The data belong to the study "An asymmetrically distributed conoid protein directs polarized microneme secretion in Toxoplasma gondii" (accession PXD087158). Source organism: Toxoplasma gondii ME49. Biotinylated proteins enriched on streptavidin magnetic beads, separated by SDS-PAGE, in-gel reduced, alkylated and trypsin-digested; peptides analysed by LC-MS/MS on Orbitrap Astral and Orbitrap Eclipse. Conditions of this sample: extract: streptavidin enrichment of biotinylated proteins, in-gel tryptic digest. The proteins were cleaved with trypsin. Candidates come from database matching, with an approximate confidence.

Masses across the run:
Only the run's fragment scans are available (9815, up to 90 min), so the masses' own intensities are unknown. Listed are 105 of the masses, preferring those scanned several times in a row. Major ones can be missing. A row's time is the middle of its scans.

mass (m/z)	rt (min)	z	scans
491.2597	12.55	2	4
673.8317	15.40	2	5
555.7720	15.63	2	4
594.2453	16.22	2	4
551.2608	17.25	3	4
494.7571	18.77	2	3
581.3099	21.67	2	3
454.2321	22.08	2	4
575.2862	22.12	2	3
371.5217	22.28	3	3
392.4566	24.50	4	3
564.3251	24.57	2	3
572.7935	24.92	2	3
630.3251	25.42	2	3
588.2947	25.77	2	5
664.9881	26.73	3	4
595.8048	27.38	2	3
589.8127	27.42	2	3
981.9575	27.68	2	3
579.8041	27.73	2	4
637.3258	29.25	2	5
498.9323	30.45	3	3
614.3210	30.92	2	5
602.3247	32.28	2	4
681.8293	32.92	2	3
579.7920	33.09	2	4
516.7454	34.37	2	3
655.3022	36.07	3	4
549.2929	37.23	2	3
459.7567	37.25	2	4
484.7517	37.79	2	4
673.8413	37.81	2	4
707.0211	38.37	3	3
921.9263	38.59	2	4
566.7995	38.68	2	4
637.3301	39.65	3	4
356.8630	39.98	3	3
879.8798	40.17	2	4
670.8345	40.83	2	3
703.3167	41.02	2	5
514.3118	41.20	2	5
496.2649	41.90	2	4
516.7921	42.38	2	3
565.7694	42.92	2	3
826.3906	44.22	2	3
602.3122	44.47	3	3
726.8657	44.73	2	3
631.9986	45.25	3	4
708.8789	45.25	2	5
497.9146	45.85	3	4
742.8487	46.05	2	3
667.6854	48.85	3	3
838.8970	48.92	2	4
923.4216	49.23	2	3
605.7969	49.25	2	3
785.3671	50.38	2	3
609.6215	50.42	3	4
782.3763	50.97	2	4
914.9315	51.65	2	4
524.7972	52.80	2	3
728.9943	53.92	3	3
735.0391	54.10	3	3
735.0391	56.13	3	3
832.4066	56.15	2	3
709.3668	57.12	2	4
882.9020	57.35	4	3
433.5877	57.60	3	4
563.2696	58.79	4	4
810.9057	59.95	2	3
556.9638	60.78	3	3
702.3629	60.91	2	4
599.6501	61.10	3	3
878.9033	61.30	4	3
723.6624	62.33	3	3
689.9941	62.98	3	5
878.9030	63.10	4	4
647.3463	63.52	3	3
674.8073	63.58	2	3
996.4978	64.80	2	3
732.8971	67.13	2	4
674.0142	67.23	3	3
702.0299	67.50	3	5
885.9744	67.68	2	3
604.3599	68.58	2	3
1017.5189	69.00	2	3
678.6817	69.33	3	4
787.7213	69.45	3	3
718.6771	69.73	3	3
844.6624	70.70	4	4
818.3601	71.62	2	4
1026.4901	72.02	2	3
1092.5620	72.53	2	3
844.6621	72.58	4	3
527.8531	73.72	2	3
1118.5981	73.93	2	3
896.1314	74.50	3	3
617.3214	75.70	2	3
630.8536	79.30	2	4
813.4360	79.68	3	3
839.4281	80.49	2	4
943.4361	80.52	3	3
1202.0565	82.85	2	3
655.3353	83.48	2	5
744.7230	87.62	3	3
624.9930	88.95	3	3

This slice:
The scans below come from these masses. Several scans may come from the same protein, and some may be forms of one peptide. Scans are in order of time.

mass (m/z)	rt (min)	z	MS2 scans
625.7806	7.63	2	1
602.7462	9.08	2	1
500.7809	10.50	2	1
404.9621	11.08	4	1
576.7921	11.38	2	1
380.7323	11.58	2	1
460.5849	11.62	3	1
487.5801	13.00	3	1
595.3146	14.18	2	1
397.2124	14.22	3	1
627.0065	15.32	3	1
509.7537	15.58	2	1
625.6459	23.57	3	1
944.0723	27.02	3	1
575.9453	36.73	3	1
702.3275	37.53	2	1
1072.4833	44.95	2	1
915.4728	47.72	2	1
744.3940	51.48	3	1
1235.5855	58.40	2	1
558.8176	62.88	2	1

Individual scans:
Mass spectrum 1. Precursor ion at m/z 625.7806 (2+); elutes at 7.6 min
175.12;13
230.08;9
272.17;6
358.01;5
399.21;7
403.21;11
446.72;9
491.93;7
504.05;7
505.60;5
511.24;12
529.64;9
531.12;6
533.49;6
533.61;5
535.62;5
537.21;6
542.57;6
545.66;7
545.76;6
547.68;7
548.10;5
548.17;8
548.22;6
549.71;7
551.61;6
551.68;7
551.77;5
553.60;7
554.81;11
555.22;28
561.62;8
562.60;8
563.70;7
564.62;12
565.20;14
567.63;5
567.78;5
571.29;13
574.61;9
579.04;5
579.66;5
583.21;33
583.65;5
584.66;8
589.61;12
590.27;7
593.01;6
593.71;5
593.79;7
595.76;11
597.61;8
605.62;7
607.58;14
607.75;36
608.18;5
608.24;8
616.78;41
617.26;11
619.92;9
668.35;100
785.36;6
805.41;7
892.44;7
Putative IDs: {"GGDESHPATHSR": "almost certain"}
Identified fragments: 175.12 = y1, 230.08 = b3, 399.21 = y3, 403.21 = y7(2+), 446.72 = y8(2+), 511.24 = y9(2+), 555.22 = a6, 565.20 = b6-H2O, 571.29 = y5, 583.21 = b6, 616.78 = precursor-H2O(2+), 617.26 = precursor-NH3(2+), 668.35 = y6, 805.41 = y7, 892.44 = y8

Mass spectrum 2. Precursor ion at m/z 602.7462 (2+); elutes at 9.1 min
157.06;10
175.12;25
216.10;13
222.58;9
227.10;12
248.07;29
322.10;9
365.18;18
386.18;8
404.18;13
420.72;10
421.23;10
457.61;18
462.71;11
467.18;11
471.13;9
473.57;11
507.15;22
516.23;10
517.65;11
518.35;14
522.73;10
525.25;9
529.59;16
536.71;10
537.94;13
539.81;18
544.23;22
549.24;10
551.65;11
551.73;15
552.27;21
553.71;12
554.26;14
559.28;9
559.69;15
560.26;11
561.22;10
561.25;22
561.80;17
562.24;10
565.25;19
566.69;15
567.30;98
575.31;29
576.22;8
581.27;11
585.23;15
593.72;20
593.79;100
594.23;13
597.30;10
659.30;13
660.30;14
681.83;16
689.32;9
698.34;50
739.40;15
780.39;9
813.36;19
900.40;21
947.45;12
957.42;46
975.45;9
Putative IDs: {"C[Carbamidomethyl]SGSDMPASHR": "almost certain"}
Identified fragments: 175.12 = y1, 248.07 = b2, 507.15 = b5, 522.73 = y10(2+), 567.30 = y5, 594.23 = precursor-NH3(2+), 698.34 = y6, 813.36 = y7, 900.40 = y8, 957.42 = y9

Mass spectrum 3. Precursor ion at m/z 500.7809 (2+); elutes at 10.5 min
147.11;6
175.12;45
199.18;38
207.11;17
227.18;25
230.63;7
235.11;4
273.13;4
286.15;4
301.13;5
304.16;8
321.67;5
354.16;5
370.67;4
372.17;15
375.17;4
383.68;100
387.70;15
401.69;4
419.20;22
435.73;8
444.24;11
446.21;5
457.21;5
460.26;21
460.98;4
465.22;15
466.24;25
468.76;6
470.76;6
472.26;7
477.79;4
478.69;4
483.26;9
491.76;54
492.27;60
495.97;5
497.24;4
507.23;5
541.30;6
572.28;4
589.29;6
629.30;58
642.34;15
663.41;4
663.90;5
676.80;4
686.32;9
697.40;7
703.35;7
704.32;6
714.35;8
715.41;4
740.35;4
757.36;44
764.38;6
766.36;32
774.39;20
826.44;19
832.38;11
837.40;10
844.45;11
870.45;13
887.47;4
Putative IDs: {"LLANERER": "almost certain"}
Identified fragments: 175.12 = y1, 199.18 = a2, 227.18 = b2, 286.15 = y2-H2O, 304.16 = y2, 387.70 = y6(2+), 435.73 = y7-NH3(2+), 444.24 = y7(2+), 460.26 = y3, 492.27 = precursor-NH3(2+), 541.30 = b5, 572.28 = y4-NH3, 686.32 = y5-NH3, 697.40 = b6, 703.35 = y5, 757.36 = y6-NH3, 774.39 = y6, 826.44 = b7, 870.45 = y7-NH3, 887.47 = y7

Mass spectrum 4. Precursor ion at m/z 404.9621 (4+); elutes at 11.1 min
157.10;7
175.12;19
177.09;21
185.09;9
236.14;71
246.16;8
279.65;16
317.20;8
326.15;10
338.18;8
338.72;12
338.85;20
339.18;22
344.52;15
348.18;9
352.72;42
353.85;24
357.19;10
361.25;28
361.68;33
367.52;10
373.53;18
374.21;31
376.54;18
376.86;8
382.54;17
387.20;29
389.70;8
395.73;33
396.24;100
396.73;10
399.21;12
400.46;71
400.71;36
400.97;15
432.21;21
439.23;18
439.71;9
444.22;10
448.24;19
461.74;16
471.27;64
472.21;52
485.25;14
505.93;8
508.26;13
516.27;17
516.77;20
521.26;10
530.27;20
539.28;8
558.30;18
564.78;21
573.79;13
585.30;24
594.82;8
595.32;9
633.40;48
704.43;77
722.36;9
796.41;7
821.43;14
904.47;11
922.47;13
Putative IDs: {"RDAELHVTHSPQAR": "almost certain"}
Identified fragments: 157.10 = int SP-CO, 175.12 = y1, 185.09 = int SP, 236.14 = y4(2+), 246.16 = y2, 279.65 = y5(2+), 326.15 = b3-NH3, 338.18 = int HVT, 339.18 = y6-H2O(2+), 348.18 = y6(2+), 353.85 = b9(3+), 357.19 = y3-NH3, 361.68 = b6(2+), 374.21 = y3, 382.54 = y10(3+), 389.70 = y7-H2O(2+), 400.46 = precursor-H2O(4+), 400.71 = precursor-H2O(4+)+i, 439.23 = y8-H2O(2+), 444.22 = a4, 448.24 = y8(2+), 461.74 = b8(2+), 471.27 = y4, 472.21 = b4, 508.26 = y9-NH3(2+), 516.77 = y9(2+), 521.26 = b9-H2O(2+), 530.27 = b9(2+), 558.30 = y5, 564.78 = b10-H2O(2+), 573.79 = b10(2+), 585.30 = b5, 722.36 = b6, 796.41 = y7, 821.43 = b7, 904.47 = b8-H2O, 922.47 = b8

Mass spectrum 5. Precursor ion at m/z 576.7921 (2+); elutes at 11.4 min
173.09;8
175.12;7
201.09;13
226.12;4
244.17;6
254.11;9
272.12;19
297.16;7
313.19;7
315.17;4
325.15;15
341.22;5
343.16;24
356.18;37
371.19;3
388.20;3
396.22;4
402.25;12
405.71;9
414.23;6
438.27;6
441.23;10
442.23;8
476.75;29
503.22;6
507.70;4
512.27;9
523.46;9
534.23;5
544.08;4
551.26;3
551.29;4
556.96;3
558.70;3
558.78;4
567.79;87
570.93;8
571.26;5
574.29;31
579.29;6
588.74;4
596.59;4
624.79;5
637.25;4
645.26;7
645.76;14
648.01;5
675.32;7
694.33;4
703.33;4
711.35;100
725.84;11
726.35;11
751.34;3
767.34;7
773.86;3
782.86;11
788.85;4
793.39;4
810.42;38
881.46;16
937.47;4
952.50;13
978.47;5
Putative IDs: {"EAAAVHGDNLR": "almost certain"}
Identified fragments: 173.09 = a2, 175.12 = y1, 201.09 = b2, 254.11 = b3-H2O, 272.12 = b3, 313.19 = int AAAV, 315.17 = a4, 325.15 = b4-H2O, 343.16 = b4, 356.18 = y6(2+), 402.25 = y3, 405.71 = y7(2+), 414.23 = a5, 441.23 = y8(2+), 442.23 = b5, 476.75 = y9(2+), 512.27 = y10(2+), 551.29 = a6, 567.79 = precursor-H2O(2+), 574.29 = y5, 579.29 = b6, 694.33 = y6-NH3, 711.35 = y6, 751.34 = b8, 793.39 = y7-NH3, 810.42 = y7, 881.46 = y8, 952.50 = y9, 978.47 = b10

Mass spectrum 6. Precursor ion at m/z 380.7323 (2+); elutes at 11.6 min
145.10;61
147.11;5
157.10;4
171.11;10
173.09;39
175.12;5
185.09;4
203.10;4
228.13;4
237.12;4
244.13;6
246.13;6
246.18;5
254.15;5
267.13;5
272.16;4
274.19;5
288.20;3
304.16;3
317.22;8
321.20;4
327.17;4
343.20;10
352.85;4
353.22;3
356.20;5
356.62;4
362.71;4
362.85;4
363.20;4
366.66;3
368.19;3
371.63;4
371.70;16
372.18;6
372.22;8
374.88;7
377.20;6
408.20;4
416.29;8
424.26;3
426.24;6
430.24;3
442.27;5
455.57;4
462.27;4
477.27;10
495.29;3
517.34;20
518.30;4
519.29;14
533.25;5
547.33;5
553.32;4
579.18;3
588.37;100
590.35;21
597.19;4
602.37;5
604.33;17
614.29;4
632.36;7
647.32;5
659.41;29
Putative IDs: {"TAATVAVK": "almost certain"}
Identified fragments: 145.10 = a2, 147.11 = y1, 171.11 = int VA, 173.09 = b2, 244.13 = b3, 246.18 = y2, 254.15 = int ATV-H2O, 272.16 = int ATV, 317.22 = y3, 321.20 = y7-H2O(2+), 327.17 = b4-H2O, 343.20 = int AATV, 372.22 = precursor-NH3(2+), 416.29 = y4, 517.34 = y5, 588.37 = y6, 659.41 = y7

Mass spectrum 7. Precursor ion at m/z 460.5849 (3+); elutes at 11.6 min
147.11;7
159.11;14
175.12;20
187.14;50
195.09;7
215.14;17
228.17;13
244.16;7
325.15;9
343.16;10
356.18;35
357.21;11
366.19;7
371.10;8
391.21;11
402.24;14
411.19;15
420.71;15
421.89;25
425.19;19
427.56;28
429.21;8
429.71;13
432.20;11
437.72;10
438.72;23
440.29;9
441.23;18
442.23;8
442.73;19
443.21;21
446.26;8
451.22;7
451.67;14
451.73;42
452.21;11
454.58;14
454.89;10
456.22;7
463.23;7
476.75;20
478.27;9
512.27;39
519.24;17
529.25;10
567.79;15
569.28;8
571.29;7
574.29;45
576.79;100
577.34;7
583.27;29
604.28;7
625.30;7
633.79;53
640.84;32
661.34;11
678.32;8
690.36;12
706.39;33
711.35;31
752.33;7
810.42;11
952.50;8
Relative to scan 5, the neutral mass is about 227.16 Da heavier. Shared peaks include that scan's y5, y6, y6(2+), y7, y8(2+), y9, y9(2+) and y10(2+).
Putative IDs: {"VKEAAAVHGDNLR": "almost certain"}
Identified fragments: 175.12 = y1, 228.17 = b2, 343.16 = int DNL, 356.18 = y6(2+), 357.21 = b3, 402.24 = y3, 427.56 = y12(3+), 441.23 = y8(2+), 454.58 = precursor-H2O(3+), 476.75 = y9(2+), 512.27 = y10(2+), 567.79 = y11-H2O(2+), 574.29 = y5, 576.79 = y11(2+), 640.84 = y12(2+), 711.35 = y6, 810.42 = y7, 952.50 = y9

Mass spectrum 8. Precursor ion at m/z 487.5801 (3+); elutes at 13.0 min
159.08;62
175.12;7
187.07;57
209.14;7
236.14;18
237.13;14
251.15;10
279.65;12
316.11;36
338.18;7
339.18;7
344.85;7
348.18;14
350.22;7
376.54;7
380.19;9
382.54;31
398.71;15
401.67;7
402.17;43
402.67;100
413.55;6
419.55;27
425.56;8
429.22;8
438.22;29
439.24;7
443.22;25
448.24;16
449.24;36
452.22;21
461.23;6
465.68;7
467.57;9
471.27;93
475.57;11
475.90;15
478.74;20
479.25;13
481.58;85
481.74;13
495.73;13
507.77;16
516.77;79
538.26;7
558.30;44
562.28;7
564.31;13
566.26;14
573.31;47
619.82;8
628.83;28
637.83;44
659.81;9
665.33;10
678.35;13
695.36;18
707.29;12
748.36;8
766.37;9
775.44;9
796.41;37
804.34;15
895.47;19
Compared with scan 4, the neutral mass is about 156.10 Da lighter. The peaks in common include scan 4's y4(2+), y5, y5(2+), y6(2+), y7, y8(2+), y9(2+) and y10(3+). Moved by the same mass, divided by the ion's charge: scan 4's b4 to 316.11 (b3 here), b6 to 566.26 (b5 here), b7 to 665.33 (b6 here), b8 to 766.37 (b7 here), b9(2+) to 452.22 (b8(2+) here).
Putative IDs: {"DAELHVTHSPQAR": "almost certain"}
Identified fragments: 159.08 = a2, 175.12 = y1, 187.07 = b2, 209.14 = int HV-CO, 236.14 = y4(2+), 237.13 = int HV, 251.15 = int LH, 279.65 = y5(2+), 316.11 = b3, 338.18 = int HVT, 339.18 = y6-H2O(2+), 348.18 = y6(2+), 350.22 = int LHV, 380.19 = int ELH, 382.54 = y10(3+), 398.71 = y7(2+), 425.56 = y11(3+), 439.24 = y8-H2O(2+), 443.22 = b8-H2O(2+), 448.24 = y8(2+), 449.24 = y12(3+), 452.22 = b8(2+), 471.27 = y4, 481.58 = precursor-H2O(3+), 495.73 = b9(2+), 507.77 = y9-H2O(2+), 516.77 = y9(2+), 538.26 = a5, 558.30 = y5, 564.31 = y10-H2O(2+), 566.26 = b5, 573.31 = y10(2+), 628.83 = y11-H2O(2+), 637.83 = y11(2+), 665.33 = b6, 695.36 = y6, 748.36 = b7-H2O, 766.37 = b7, 796.41 = y7, 895.47 = y8

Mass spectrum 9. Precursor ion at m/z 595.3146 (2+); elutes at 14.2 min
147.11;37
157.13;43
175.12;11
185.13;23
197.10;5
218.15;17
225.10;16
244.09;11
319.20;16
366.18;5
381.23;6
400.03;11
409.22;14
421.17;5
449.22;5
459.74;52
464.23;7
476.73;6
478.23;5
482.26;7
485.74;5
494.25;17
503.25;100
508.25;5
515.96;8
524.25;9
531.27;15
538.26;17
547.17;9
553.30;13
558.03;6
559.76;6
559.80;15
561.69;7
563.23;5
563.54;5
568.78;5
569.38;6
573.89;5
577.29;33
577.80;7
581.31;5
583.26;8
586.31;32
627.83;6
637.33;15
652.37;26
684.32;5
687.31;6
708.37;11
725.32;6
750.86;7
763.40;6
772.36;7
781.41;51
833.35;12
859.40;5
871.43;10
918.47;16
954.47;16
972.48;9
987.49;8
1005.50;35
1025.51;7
Putative IDs: {"ALSHEVAYTAK": "almost certain"}
Identified fragments: 147.11 = y1, 157.13 = a2, 185.13 = b2, 197.10 = int SH-CO, 218.15 = y2, 225.10 = int SH, 319.20 = y3, 366.18 = int HEV, 381.23 = a4, 409.22 = b4, 459.74 = y8(2+), 482.26 = y4, 494.25 = y9-H2O(2+), 503.25 = y9(2+), 538.26 = b5, 553.30 = y5, 559.80 = y10(2+), 586.31 = precursor-H2O(2+), 637.33 = b6, 652.37 = y6, 708.37 = b7, 763.40 = y7-H2O, 781.41 = y7, 871.43 = b8, 918.47 = y8, 954.47 = b9-H2O, 972.48 = b9, 987.49 = y9-H2O, 1005.50 = y9, 1025.51 = b10-H2O

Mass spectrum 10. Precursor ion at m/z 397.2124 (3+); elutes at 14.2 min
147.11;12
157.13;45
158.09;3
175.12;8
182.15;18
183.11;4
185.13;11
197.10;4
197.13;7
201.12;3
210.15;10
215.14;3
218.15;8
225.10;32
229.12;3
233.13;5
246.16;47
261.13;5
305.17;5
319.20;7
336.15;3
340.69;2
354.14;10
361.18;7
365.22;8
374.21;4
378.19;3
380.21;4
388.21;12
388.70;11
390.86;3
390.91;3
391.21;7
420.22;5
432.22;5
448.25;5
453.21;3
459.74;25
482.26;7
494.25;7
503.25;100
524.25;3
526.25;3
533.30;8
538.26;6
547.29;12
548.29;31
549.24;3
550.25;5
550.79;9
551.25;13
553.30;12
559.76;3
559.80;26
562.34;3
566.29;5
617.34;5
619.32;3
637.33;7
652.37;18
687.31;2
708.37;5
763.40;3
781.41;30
Same neutral mass as scan 9, at another charge and at about the same time. Shared peaks include scan 9's y3, y4, y5, y6, y7, y8(2+), y9(2+) and y10(2+).
Putative IDs: {"ALSHEVAYTAK": "almost certain"}
Identified fragments: 147.11 = y1, 157.13 = a2, 185.13 = b2, 197.10 = int SH-CO, 201.12 = y2-NH3, 218.15 = y2, 225.10 = int SH, 229.12 = int EV, 319.20 = y3, 354.14 = int SHE, 391.21 = y7(2+), 453.21 = int SHEV, 459.74 = y8(2+), 482.26 = y4, 494.25 = y9-H2O(2+), 503.25 = y9(2+), 538.26 = b5, 550.79 = y10-H2O(2+), 553.30 = y5, 559.80 = y10(2+), 619.32 = b6-H2O, 637.33 = b6, 652.37 = y6, 708.37 = b7, 763.40 = y7-H2O, 781.41 = y7

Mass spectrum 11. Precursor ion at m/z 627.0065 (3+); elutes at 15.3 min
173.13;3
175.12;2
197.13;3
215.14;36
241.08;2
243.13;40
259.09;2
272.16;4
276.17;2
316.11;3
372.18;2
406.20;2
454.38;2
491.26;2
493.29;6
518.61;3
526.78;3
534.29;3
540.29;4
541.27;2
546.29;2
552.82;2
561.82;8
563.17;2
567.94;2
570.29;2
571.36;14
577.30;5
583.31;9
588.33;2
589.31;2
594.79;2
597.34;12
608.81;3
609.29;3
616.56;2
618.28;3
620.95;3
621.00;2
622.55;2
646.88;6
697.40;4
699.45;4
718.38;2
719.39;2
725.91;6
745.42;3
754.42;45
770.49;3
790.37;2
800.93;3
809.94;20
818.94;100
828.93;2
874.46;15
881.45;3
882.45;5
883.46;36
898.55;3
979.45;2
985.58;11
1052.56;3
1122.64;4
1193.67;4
Putative IDs: {"IEEGGTVAHSQAKPVVTR": "almost certain"}
Identified fragments: 175.12 = y1, 197.13 = int PV, 215.14 = a2, 241.08 = int EE-H2O, 243.13 = b2, 259.09 = int EE, 272.16 = int TVA, 276.17 = y2, 316.11 = int EEG, 372.18 = b3, 493.29 = y9(2+), 546.29 = y16(3+), 552.82 = y10-H2O(2+), 561.82 = y10(2+), 571.36 = y5, 588.33 = y11-H2O(2+), 589.31 = y17(3+), 597.34 = y11(2+), 621.00 = precursor-H2O(3+), 646.88 = y12(2+), 697.40 = y13(2+), 699.45 = y6, 725.91 = y14(2+), 745.42 = y15-H2O(2+), 754.42 = y15(2+), 770.49 = y7, 809.94 = y16-H2O(2+), 818.94 = y16(2+), 874.46 = y17-H2O(2+), 883.46 = y17(2+), 898.55 = y8, 985.58 = y9, 1122.64 = y10, 1193.67 = y11

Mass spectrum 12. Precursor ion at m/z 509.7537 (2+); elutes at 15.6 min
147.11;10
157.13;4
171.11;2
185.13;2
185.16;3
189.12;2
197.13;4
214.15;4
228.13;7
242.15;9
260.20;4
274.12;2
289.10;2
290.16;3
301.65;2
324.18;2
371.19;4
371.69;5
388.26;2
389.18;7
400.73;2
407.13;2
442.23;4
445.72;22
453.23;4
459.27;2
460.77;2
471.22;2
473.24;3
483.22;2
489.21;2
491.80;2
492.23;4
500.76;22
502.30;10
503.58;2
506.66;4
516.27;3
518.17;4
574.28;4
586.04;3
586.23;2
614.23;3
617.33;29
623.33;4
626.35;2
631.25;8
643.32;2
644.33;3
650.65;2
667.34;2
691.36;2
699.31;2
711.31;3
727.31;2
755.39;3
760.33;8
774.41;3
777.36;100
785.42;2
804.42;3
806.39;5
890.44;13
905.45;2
Putative IDs: {"GAIC[Carbamidomethyl]DNQLK": "almost certain"}
Identified fragments: 147.11 = y1, 157.13 = int AI-CO, 185.13 = int AI, 214.15 = a3, 242.15 = b3, 260.20 = y2, 274.12 = int IC[Carbamidomethyl], 388.26 = y3, 389.18 = y6(2+), 445.72 = y7(2+), 471.22 = int DNQL, 502.30 = y4, 518.17 = int C[Carbamidomethyl]DNQ, 614.23 = b6-NH3, 617.33 = y5, 631.25 = b6, 760.33 = y6-NH3, 777.36 = y6, 890.44 = y7

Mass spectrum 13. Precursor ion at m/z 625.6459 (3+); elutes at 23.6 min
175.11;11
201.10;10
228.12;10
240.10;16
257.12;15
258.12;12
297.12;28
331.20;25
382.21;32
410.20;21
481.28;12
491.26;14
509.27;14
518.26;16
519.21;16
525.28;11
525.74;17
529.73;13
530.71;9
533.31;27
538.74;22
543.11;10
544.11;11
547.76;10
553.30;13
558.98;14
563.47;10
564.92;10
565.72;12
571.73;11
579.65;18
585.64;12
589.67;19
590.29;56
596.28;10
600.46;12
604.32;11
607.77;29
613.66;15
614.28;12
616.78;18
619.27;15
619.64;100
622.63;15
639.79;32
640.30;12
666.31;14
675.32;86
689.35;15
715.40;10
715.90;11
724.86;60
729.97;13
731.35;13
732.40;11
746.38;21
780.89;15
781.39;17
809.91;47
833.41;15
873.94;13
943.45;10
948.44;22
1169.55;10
Putative IDs: {"QQGLVASDKDSGVGSDVGR": "almost certain"}
Identified fragments: 240.10 = b2-NH3, 257.12 = b2, 297.12 = b3-NH3, 410.20 = b4-NH3, 509.27 = b5-NH3, 590.29 = y6, 596.28 = y12(2+), 619.64 = precursor-H2O(3+), 639.79 = y13(2+), 666.31 = y14-H2O(2+), 675.32 = y14(2+), 689.35 = y7, 724.86 = y15(2+), 746.38 = y8, 781.39 = y16(2+), 809.91 = y17(2+), 833.41 = y9, 873.94 = y18(2+), 948.44 = y10, 1169.55 = b12-NH3

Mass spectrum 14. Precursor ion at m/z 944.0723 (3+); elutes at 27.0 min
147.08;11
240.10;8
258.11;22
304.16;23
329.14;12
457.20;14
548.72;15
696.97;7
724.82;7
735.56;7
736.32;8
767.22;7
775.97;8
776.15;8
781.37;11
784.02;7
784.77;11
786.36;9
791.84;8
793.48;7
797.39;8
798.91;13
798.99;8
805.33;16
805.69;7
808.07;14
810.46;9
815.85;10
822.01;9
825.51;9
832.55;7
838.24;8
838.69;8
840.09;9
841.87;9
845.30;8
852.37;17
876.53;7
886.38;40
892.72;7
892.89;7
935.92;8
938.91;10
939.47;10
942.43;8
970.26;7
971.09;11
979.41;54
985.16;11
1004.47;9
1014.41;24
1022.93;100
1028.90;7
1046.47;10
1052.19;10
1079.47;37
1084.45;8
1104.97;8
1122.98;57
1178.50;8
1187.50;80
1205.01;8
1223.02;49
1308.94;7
Putative IDs: {"GAEQAESISGEGENSSNHQIGEEADER": "highly likely"}
Identified fragments: 240.10 = b3-H2O, 258.11 = b3, 304.16 = y2, 329.14 = int AEQ, 457.20 = b5, 736.32 = y13(2+), 786.36 = b8, 805.33 = y7, 886.38 = y16(2+), 979.41 = y18(2+), 1014.41 = y19-NH3(2+), 1022.93 = y19(2+), 1046.47 = y9, 1079.47 = y20(2+), 1122.98 = y21(2+), 1178.50 = y22-H2O(2+), 1187.50 = y22(2+), 1223.02 = y23(2+)

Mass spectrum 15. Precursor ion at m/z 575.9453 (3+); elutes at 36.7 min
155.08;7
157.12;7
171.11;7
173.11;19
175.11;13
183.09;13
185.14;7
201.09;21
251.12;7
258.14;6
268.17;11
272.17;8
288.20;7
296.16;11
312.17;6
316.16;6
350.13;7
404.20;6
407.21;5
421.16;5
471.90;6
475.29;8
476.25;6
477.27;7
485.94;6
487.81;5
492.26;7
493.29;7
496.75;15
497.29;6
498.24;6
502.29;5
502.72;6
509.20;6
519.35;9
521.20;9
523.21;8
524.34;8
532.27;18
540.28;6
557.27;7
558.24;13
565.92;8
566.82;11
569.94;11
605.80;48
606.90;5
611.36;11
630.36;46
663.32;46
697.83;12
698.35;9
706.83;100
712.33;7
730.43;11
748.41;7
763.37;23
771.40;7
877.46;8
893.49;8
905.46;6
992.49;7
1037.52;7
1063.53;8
Putative IDs: {"EAISDFADEHSHVLR": "almost certain"}
Identified fragments: 288.20 = y2, 296.16 = b3-H2O, 350.13 = int SDF, 496.75 = y8(2+), 532.27 = y9(2+), 558.24 = b10(2+), 569.94 = precursor-H2O(3+), 605.80 = y10(2+), 611.36 = y5, 663.32 = y11(2+), 697.83 = y12-H2O(2+), 706.83 = y12(2+), 763.37 = y13(2+), 877.46 = y7, 992.49 = y8, 1063.53 = y9

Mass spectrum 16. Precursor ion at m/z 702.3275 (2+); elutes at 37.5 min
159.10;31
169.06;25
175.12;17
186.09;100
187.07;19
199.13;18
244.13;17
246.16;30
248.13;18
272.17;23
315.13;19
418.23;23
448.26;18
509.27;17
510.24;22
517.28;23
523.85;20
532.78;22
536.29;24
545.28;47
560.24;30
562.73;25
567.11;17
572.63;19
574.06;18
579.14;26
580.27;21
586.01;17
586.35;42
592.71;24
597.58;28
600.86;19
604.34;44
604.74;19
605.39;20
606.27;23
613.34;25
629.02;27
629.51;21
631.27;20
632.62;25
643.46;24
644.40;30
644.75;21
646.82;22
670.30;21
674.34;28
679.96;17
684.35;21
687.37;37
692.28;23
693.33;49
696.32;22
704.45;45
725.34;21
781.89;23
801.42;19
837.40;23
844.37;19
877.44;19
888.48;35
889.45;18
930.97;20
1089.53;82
Putative IDs: {"GQEPDSWSVGDVK": "highly likely"}
Identified fragments: 169.06 = b2-NH3, 186.09 = b2, 315.13 = b3, 418.23 = y4, 693.33 = precursor-H2O(2+), 877.44 = y8, 1089.53 = y10

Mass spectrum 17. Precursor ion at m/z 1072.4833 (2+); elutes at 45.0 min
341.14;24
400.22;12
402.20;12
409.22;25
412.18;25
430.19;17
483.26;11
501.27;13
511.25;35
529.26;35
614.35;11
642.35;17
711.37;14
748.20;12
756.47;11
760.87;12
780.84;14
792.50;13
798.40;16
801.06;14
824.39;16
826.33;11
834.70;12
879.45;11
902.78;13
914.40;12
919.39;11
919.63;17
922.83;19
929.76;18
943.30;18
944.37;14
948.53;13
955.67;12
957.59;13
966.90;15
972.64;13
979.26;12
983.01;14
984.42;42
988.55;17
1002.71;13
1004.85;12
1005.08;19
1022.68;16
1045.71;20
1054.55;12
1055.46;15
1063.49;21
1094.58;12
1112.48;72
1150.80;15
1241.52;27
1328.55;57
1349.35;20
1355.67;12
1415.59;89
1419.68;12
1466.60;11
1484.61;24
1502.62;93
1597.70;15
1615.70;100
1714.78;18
Putative IDs: {"EAASAVLSSSEGAC[Carbamidomethyl]TGAADFSR": "almost certain"}
Identified fragments: 341.14 = b4-H2O, 402.20 = a5, 409.22 = y3, 412.18 = b5-H2O, 430.19 = b5, 501.27 = a6, 511.25 = b6-H2O, 529.26 = b6, 614.35 = a7, 642.35 = b7, 711.37 = b8-H2O, 798.40 = b9-H2O, 824.39 = y8, 984.42 = y9, 1055.46 = y10, 1112.48 = y11, 1241.52 = y12, 1328.55 = y13, 1415.59 = y14, 1484.61 = y15-H2O, 1502.62 = y15, 1597.70 = y16-H2O, 1615.70 = y16, 1714.78 = y17

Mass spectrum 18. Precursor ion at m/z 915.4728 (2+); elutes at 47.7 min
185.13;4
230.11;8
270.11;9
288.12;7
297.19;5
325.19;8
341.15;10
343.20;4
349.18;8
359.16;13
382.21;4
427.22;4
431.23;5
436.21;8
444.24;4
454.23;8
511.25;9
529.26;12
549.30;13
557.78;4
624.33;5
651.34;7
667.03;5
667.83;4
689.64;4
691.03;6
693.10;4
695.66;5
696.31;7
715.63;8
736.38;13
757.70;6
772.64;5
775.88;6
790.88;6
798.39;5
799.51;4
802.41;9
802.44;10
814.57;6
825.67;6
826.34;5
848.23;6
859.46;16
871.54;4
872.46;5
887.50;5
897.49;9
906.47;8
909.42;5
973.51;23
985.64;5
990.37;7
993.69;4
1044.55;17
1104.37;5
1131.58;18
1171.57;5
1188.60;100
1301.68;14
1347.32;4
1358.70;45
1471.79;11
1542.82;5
Putative IDs: {"ESAALGIGSANGPGVLSSSR": "almost certain"}
Identified fragments: 185.13 = int AL, 230.11 = int SAA, 270.11 = b3-H2O, 288.12 = b3, 341.15 = b4-H2O, 343.20 = int SAAL, 349.18 = y3, 359.16 = b4, 436.21 = y4, 454.23 = b5-H2O, 511.25 = b6-H2O, 529.26 = b6, 549.30 = y5, 557.78 = y12-NH3(2+), 624.33 = b7-H2O, 651.34 = y14(2+), 802.44 = y8, 859.46 = y9, 906.47 = precursor-H2O(2+), 973.51 = y10, 1044.55 = y11, 1131.58 = y12, 1171.57 = y13-NH3, 1188.60 = y13, 1301.68 = y14, 1358.70 = y15, 1471.79 = y16, 1542.82 = y17

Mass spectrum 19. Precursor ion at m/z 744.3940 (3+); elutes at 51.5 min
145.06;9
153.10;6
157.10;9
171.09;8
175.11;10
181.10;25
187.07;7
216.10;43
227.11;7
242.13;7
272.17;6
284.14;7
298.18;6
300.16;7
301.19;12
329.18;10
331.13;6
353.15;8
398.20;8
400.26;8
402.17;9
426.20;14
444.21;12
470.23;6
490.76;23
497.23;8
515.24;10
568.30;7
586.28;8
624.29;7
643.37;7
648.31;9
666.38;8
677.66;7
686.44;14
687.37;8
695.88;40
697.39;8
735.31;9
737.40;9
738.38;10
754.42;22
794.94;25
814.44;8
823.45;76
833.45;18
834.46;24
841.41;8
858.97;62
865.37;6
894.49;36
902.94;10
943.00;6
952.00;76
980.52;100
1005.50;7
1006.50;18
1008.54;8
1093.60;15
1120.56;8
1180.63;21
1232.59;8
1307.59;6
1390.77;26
Putative IDs: {"SGALDAAGPTPLSLPEGPEAPKR": "almost certain"}
Identified fragments: 145.06 = b2, 187.07 = int DA, 216.10 = b3, 298.18 = int PLS, 300.16 = int ALD, 301.19 = a4, 329.18 = b4, 400.26 = y3, 426.20 = b5-H2O, 444.21 = b5, 490.76 = y9(2+), 497.23 = b6-H2O, 515.24 = b6, 586.28 = b7, 687.37 = y13-NH3(2+), 695.88 = y13(2+), 697.39 = y6, 738.38 = precursor-H2O(3+), 754.42 = y7, 794.94 = y15(2+), 814.44 = y16-H2O(2+), 823.45 = y16(2+), 841.41 = b10, 858.97 = y17(2+), 894.49 = y18(2+), 943.00 = y19-H2O(2+), 952.00 = y19(2+), 980.52 = y9, 1008.54 = y20(2+), 1093.60 = y10, 1120.56 = b13-H2O, 1180.63 = y11, 1390.77 = y13

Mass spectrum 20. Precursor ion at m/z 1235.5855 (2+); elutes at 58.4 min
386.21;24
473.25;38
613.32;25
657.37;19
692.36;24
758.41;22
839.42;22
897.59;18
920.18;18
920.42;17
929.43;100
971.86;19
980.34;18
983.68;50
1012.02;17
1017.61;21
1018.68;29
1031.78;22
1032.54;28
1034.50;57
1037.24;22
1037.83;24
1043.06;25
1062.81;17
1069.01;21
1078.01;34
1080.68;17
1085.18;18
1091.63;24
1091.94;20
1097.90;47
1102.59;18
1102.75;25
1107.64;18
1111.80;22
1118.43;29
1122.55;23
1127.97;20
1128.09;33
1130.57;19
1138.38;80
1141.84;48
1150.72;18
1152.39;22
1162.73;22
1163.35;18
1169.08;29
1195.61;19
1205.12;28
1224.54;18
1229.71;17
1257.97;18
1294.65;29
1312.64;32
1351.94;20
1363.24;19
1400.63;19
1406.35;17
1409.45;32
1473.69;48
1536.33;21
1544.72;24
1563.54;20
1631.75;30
Putative IDs: {"EVSSPLPESANLDEDETALSGPGR": "highly likely"}
Identified fragments: 386.21 = y4, 473.25 = y5, 613.32 = b6, 657.37 = y7, 692.36 = b7-H2O, 758.41 = y8, 839.42 = b8, 920.42 = y18-H2O(2+), 929.43 = y18(2+), 1034.50 = y20(2+), 1069.01 = y21-H2O(2+), 1078.01 = y21(2+), 1473.69 = y14, 1544.72 = y15, 1631.75 = y16

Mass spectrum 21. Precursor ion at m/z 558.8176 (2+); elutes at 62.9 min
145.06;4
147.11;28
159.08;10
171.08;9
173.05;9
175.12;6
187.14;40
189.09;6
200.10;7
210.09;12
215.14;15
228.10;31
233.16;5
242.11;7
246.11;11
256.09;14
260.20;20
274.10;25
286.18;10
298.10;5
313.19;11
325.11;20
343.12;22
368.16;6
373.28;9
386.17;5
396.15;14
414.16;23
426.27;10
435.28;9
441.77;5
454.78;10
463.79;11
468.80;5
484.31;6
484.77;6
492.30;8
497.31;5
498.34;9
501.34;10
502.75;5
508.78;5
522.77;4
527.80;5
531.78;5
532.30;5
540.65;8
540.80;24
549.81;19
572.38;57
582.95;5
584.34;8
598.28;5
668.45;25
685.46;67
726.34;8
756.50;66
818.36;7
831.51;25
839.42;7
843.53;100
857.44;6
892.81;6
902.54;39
Putative IDs: {"DGTSALAQLLK": "almost certain"}
Identified fragments: 145.06 = a2, 147.11 = y1, 159.08 = int GT, 171.08 = int TS-H2O, 173.05 = b2, 189.09 = int TS, 200.10 = int AQ, 246.11 = a3, 256.09 = b3-H2O, 260.20 = y2, 274.10 = b3, 313.19 = int LAQ, 343.12 = b4-H2O, 373.28 = y3, 414.16 = b5-H2O, 426.27 = int LAQL, 463.79 = y9-H2O(2+), 484.31 = y4-NH3, 492.30 = y10-H2O(2+), 501.34 = y4, 549.81 = precursor-H2O(2+), 572.38 = y5, 598.28 = b7-H2O, 685.46 = y6, 726.34 = b8-H2O, 756.50 = y7, 839.42 = b9-H2O, 843.53 = y8, 857.44 = b9
Apparently also in the isolation window: TLAYGLPLIR, 2+, precursor 558.84. Ions: 175.12 = y1, 215.14 = b2, 286.18 = b3, 498.34 = y4, 668.45 = y6, 831.51 = y7, 902.54 = y8

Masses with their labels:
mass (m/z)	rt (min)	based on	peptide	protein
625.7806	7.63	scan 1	GGDESHPATHSR	Uncharacterized protein (S8GKG9)
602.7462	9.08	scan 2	C[Carbamidomethyl]SGSDMPASHR	Uncharacterized protein (S8GKG9)
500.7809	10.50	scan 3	LLANERER	Uncharacterized protein (S8GKG9)
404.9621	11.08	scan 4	RDAELHVTHSPQAR	Uncharacterized protein (S8GKG9)
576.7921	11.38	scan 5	EAAAVHGDNLR	Uncharacterized protein (S8GKG9)
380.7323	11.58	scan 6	TAATVAVK	Uncharacterized protein (S8GKG9)
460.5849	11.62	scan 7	VKEAAAVHGDNLR	Uncharacterized protein (S8GKG9)
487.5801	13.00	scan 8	DAELHVTHSPQAR	Uncharacterized protein (S8GKG9)
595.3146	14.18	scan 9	ALSHEVAYTAK	Uncharacterized protein (S8GKG9)
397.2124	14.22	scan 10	ALSHEVAYTAK	Uncharacterized protein (S8GKG9)
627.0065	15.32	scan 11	IEEGGTVAHSQAKPVVTR	Uncharacterized protein (S8GKG9)
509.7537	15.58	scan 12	GAIC[Carbamidomethyl]DNQLK	Uncharacterized protein (S8GKG9)
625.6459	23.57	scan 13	QQGLVASDKDSGVGSDVGR	Uncharacterized protein (S8GKG9)
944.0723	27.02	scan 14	GAEQAESISGEGENSSNHQIGEEADER	Uncharacterized protein (S8GKG9)
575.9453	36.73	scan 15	EAISDFADEHSHVLR	Uncharacterized protein (S8GKG9)
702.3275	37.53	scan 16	GQEPDSWSVGDVK	Uncharacterized protein (S8GKG9)
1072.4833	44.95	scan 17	EAASAVLSSSEGAC[Carbamidomethyl]TGAADFSR	Uncharacterized protein (S8GKG9)
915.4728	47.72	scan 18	ESAALGIGSANGPGVLSSSR	Uncharacterized protein (S8GKG9)
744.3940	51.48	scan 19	SGALDAAGPTPLSLPEGPEAPKR	Uncharacterized protein (S8GKG9)
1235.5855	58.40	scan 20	EVSSPLPESANLDEDETALSGPGR	Uncharacterized protein (S8GKG9)
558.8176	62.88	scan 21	DGTSALAQLLK	Uncharacterized protein (S8GKG9)

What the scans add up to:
- Scans 1, 2, 3, 4, 5, 6, 7, 8, 9, 10, 11, 12, 13, 14, 15, 16, 17, 18, 19, 20 and 21: 20 peptides of Uncharacterized protein (TGME49_209500, S8GKG9). These scans cover residues 1443-1465, 1488-1498, 1723-1770, 1772-1791, 1901-1909, 1946-1964, 1981-1993, 1999-2006, 2218-2240, 2324-2334, 2581-2595, 2614-2635, 2704-2721, 2815-2828 and 2930-2953 of its 3082 residues.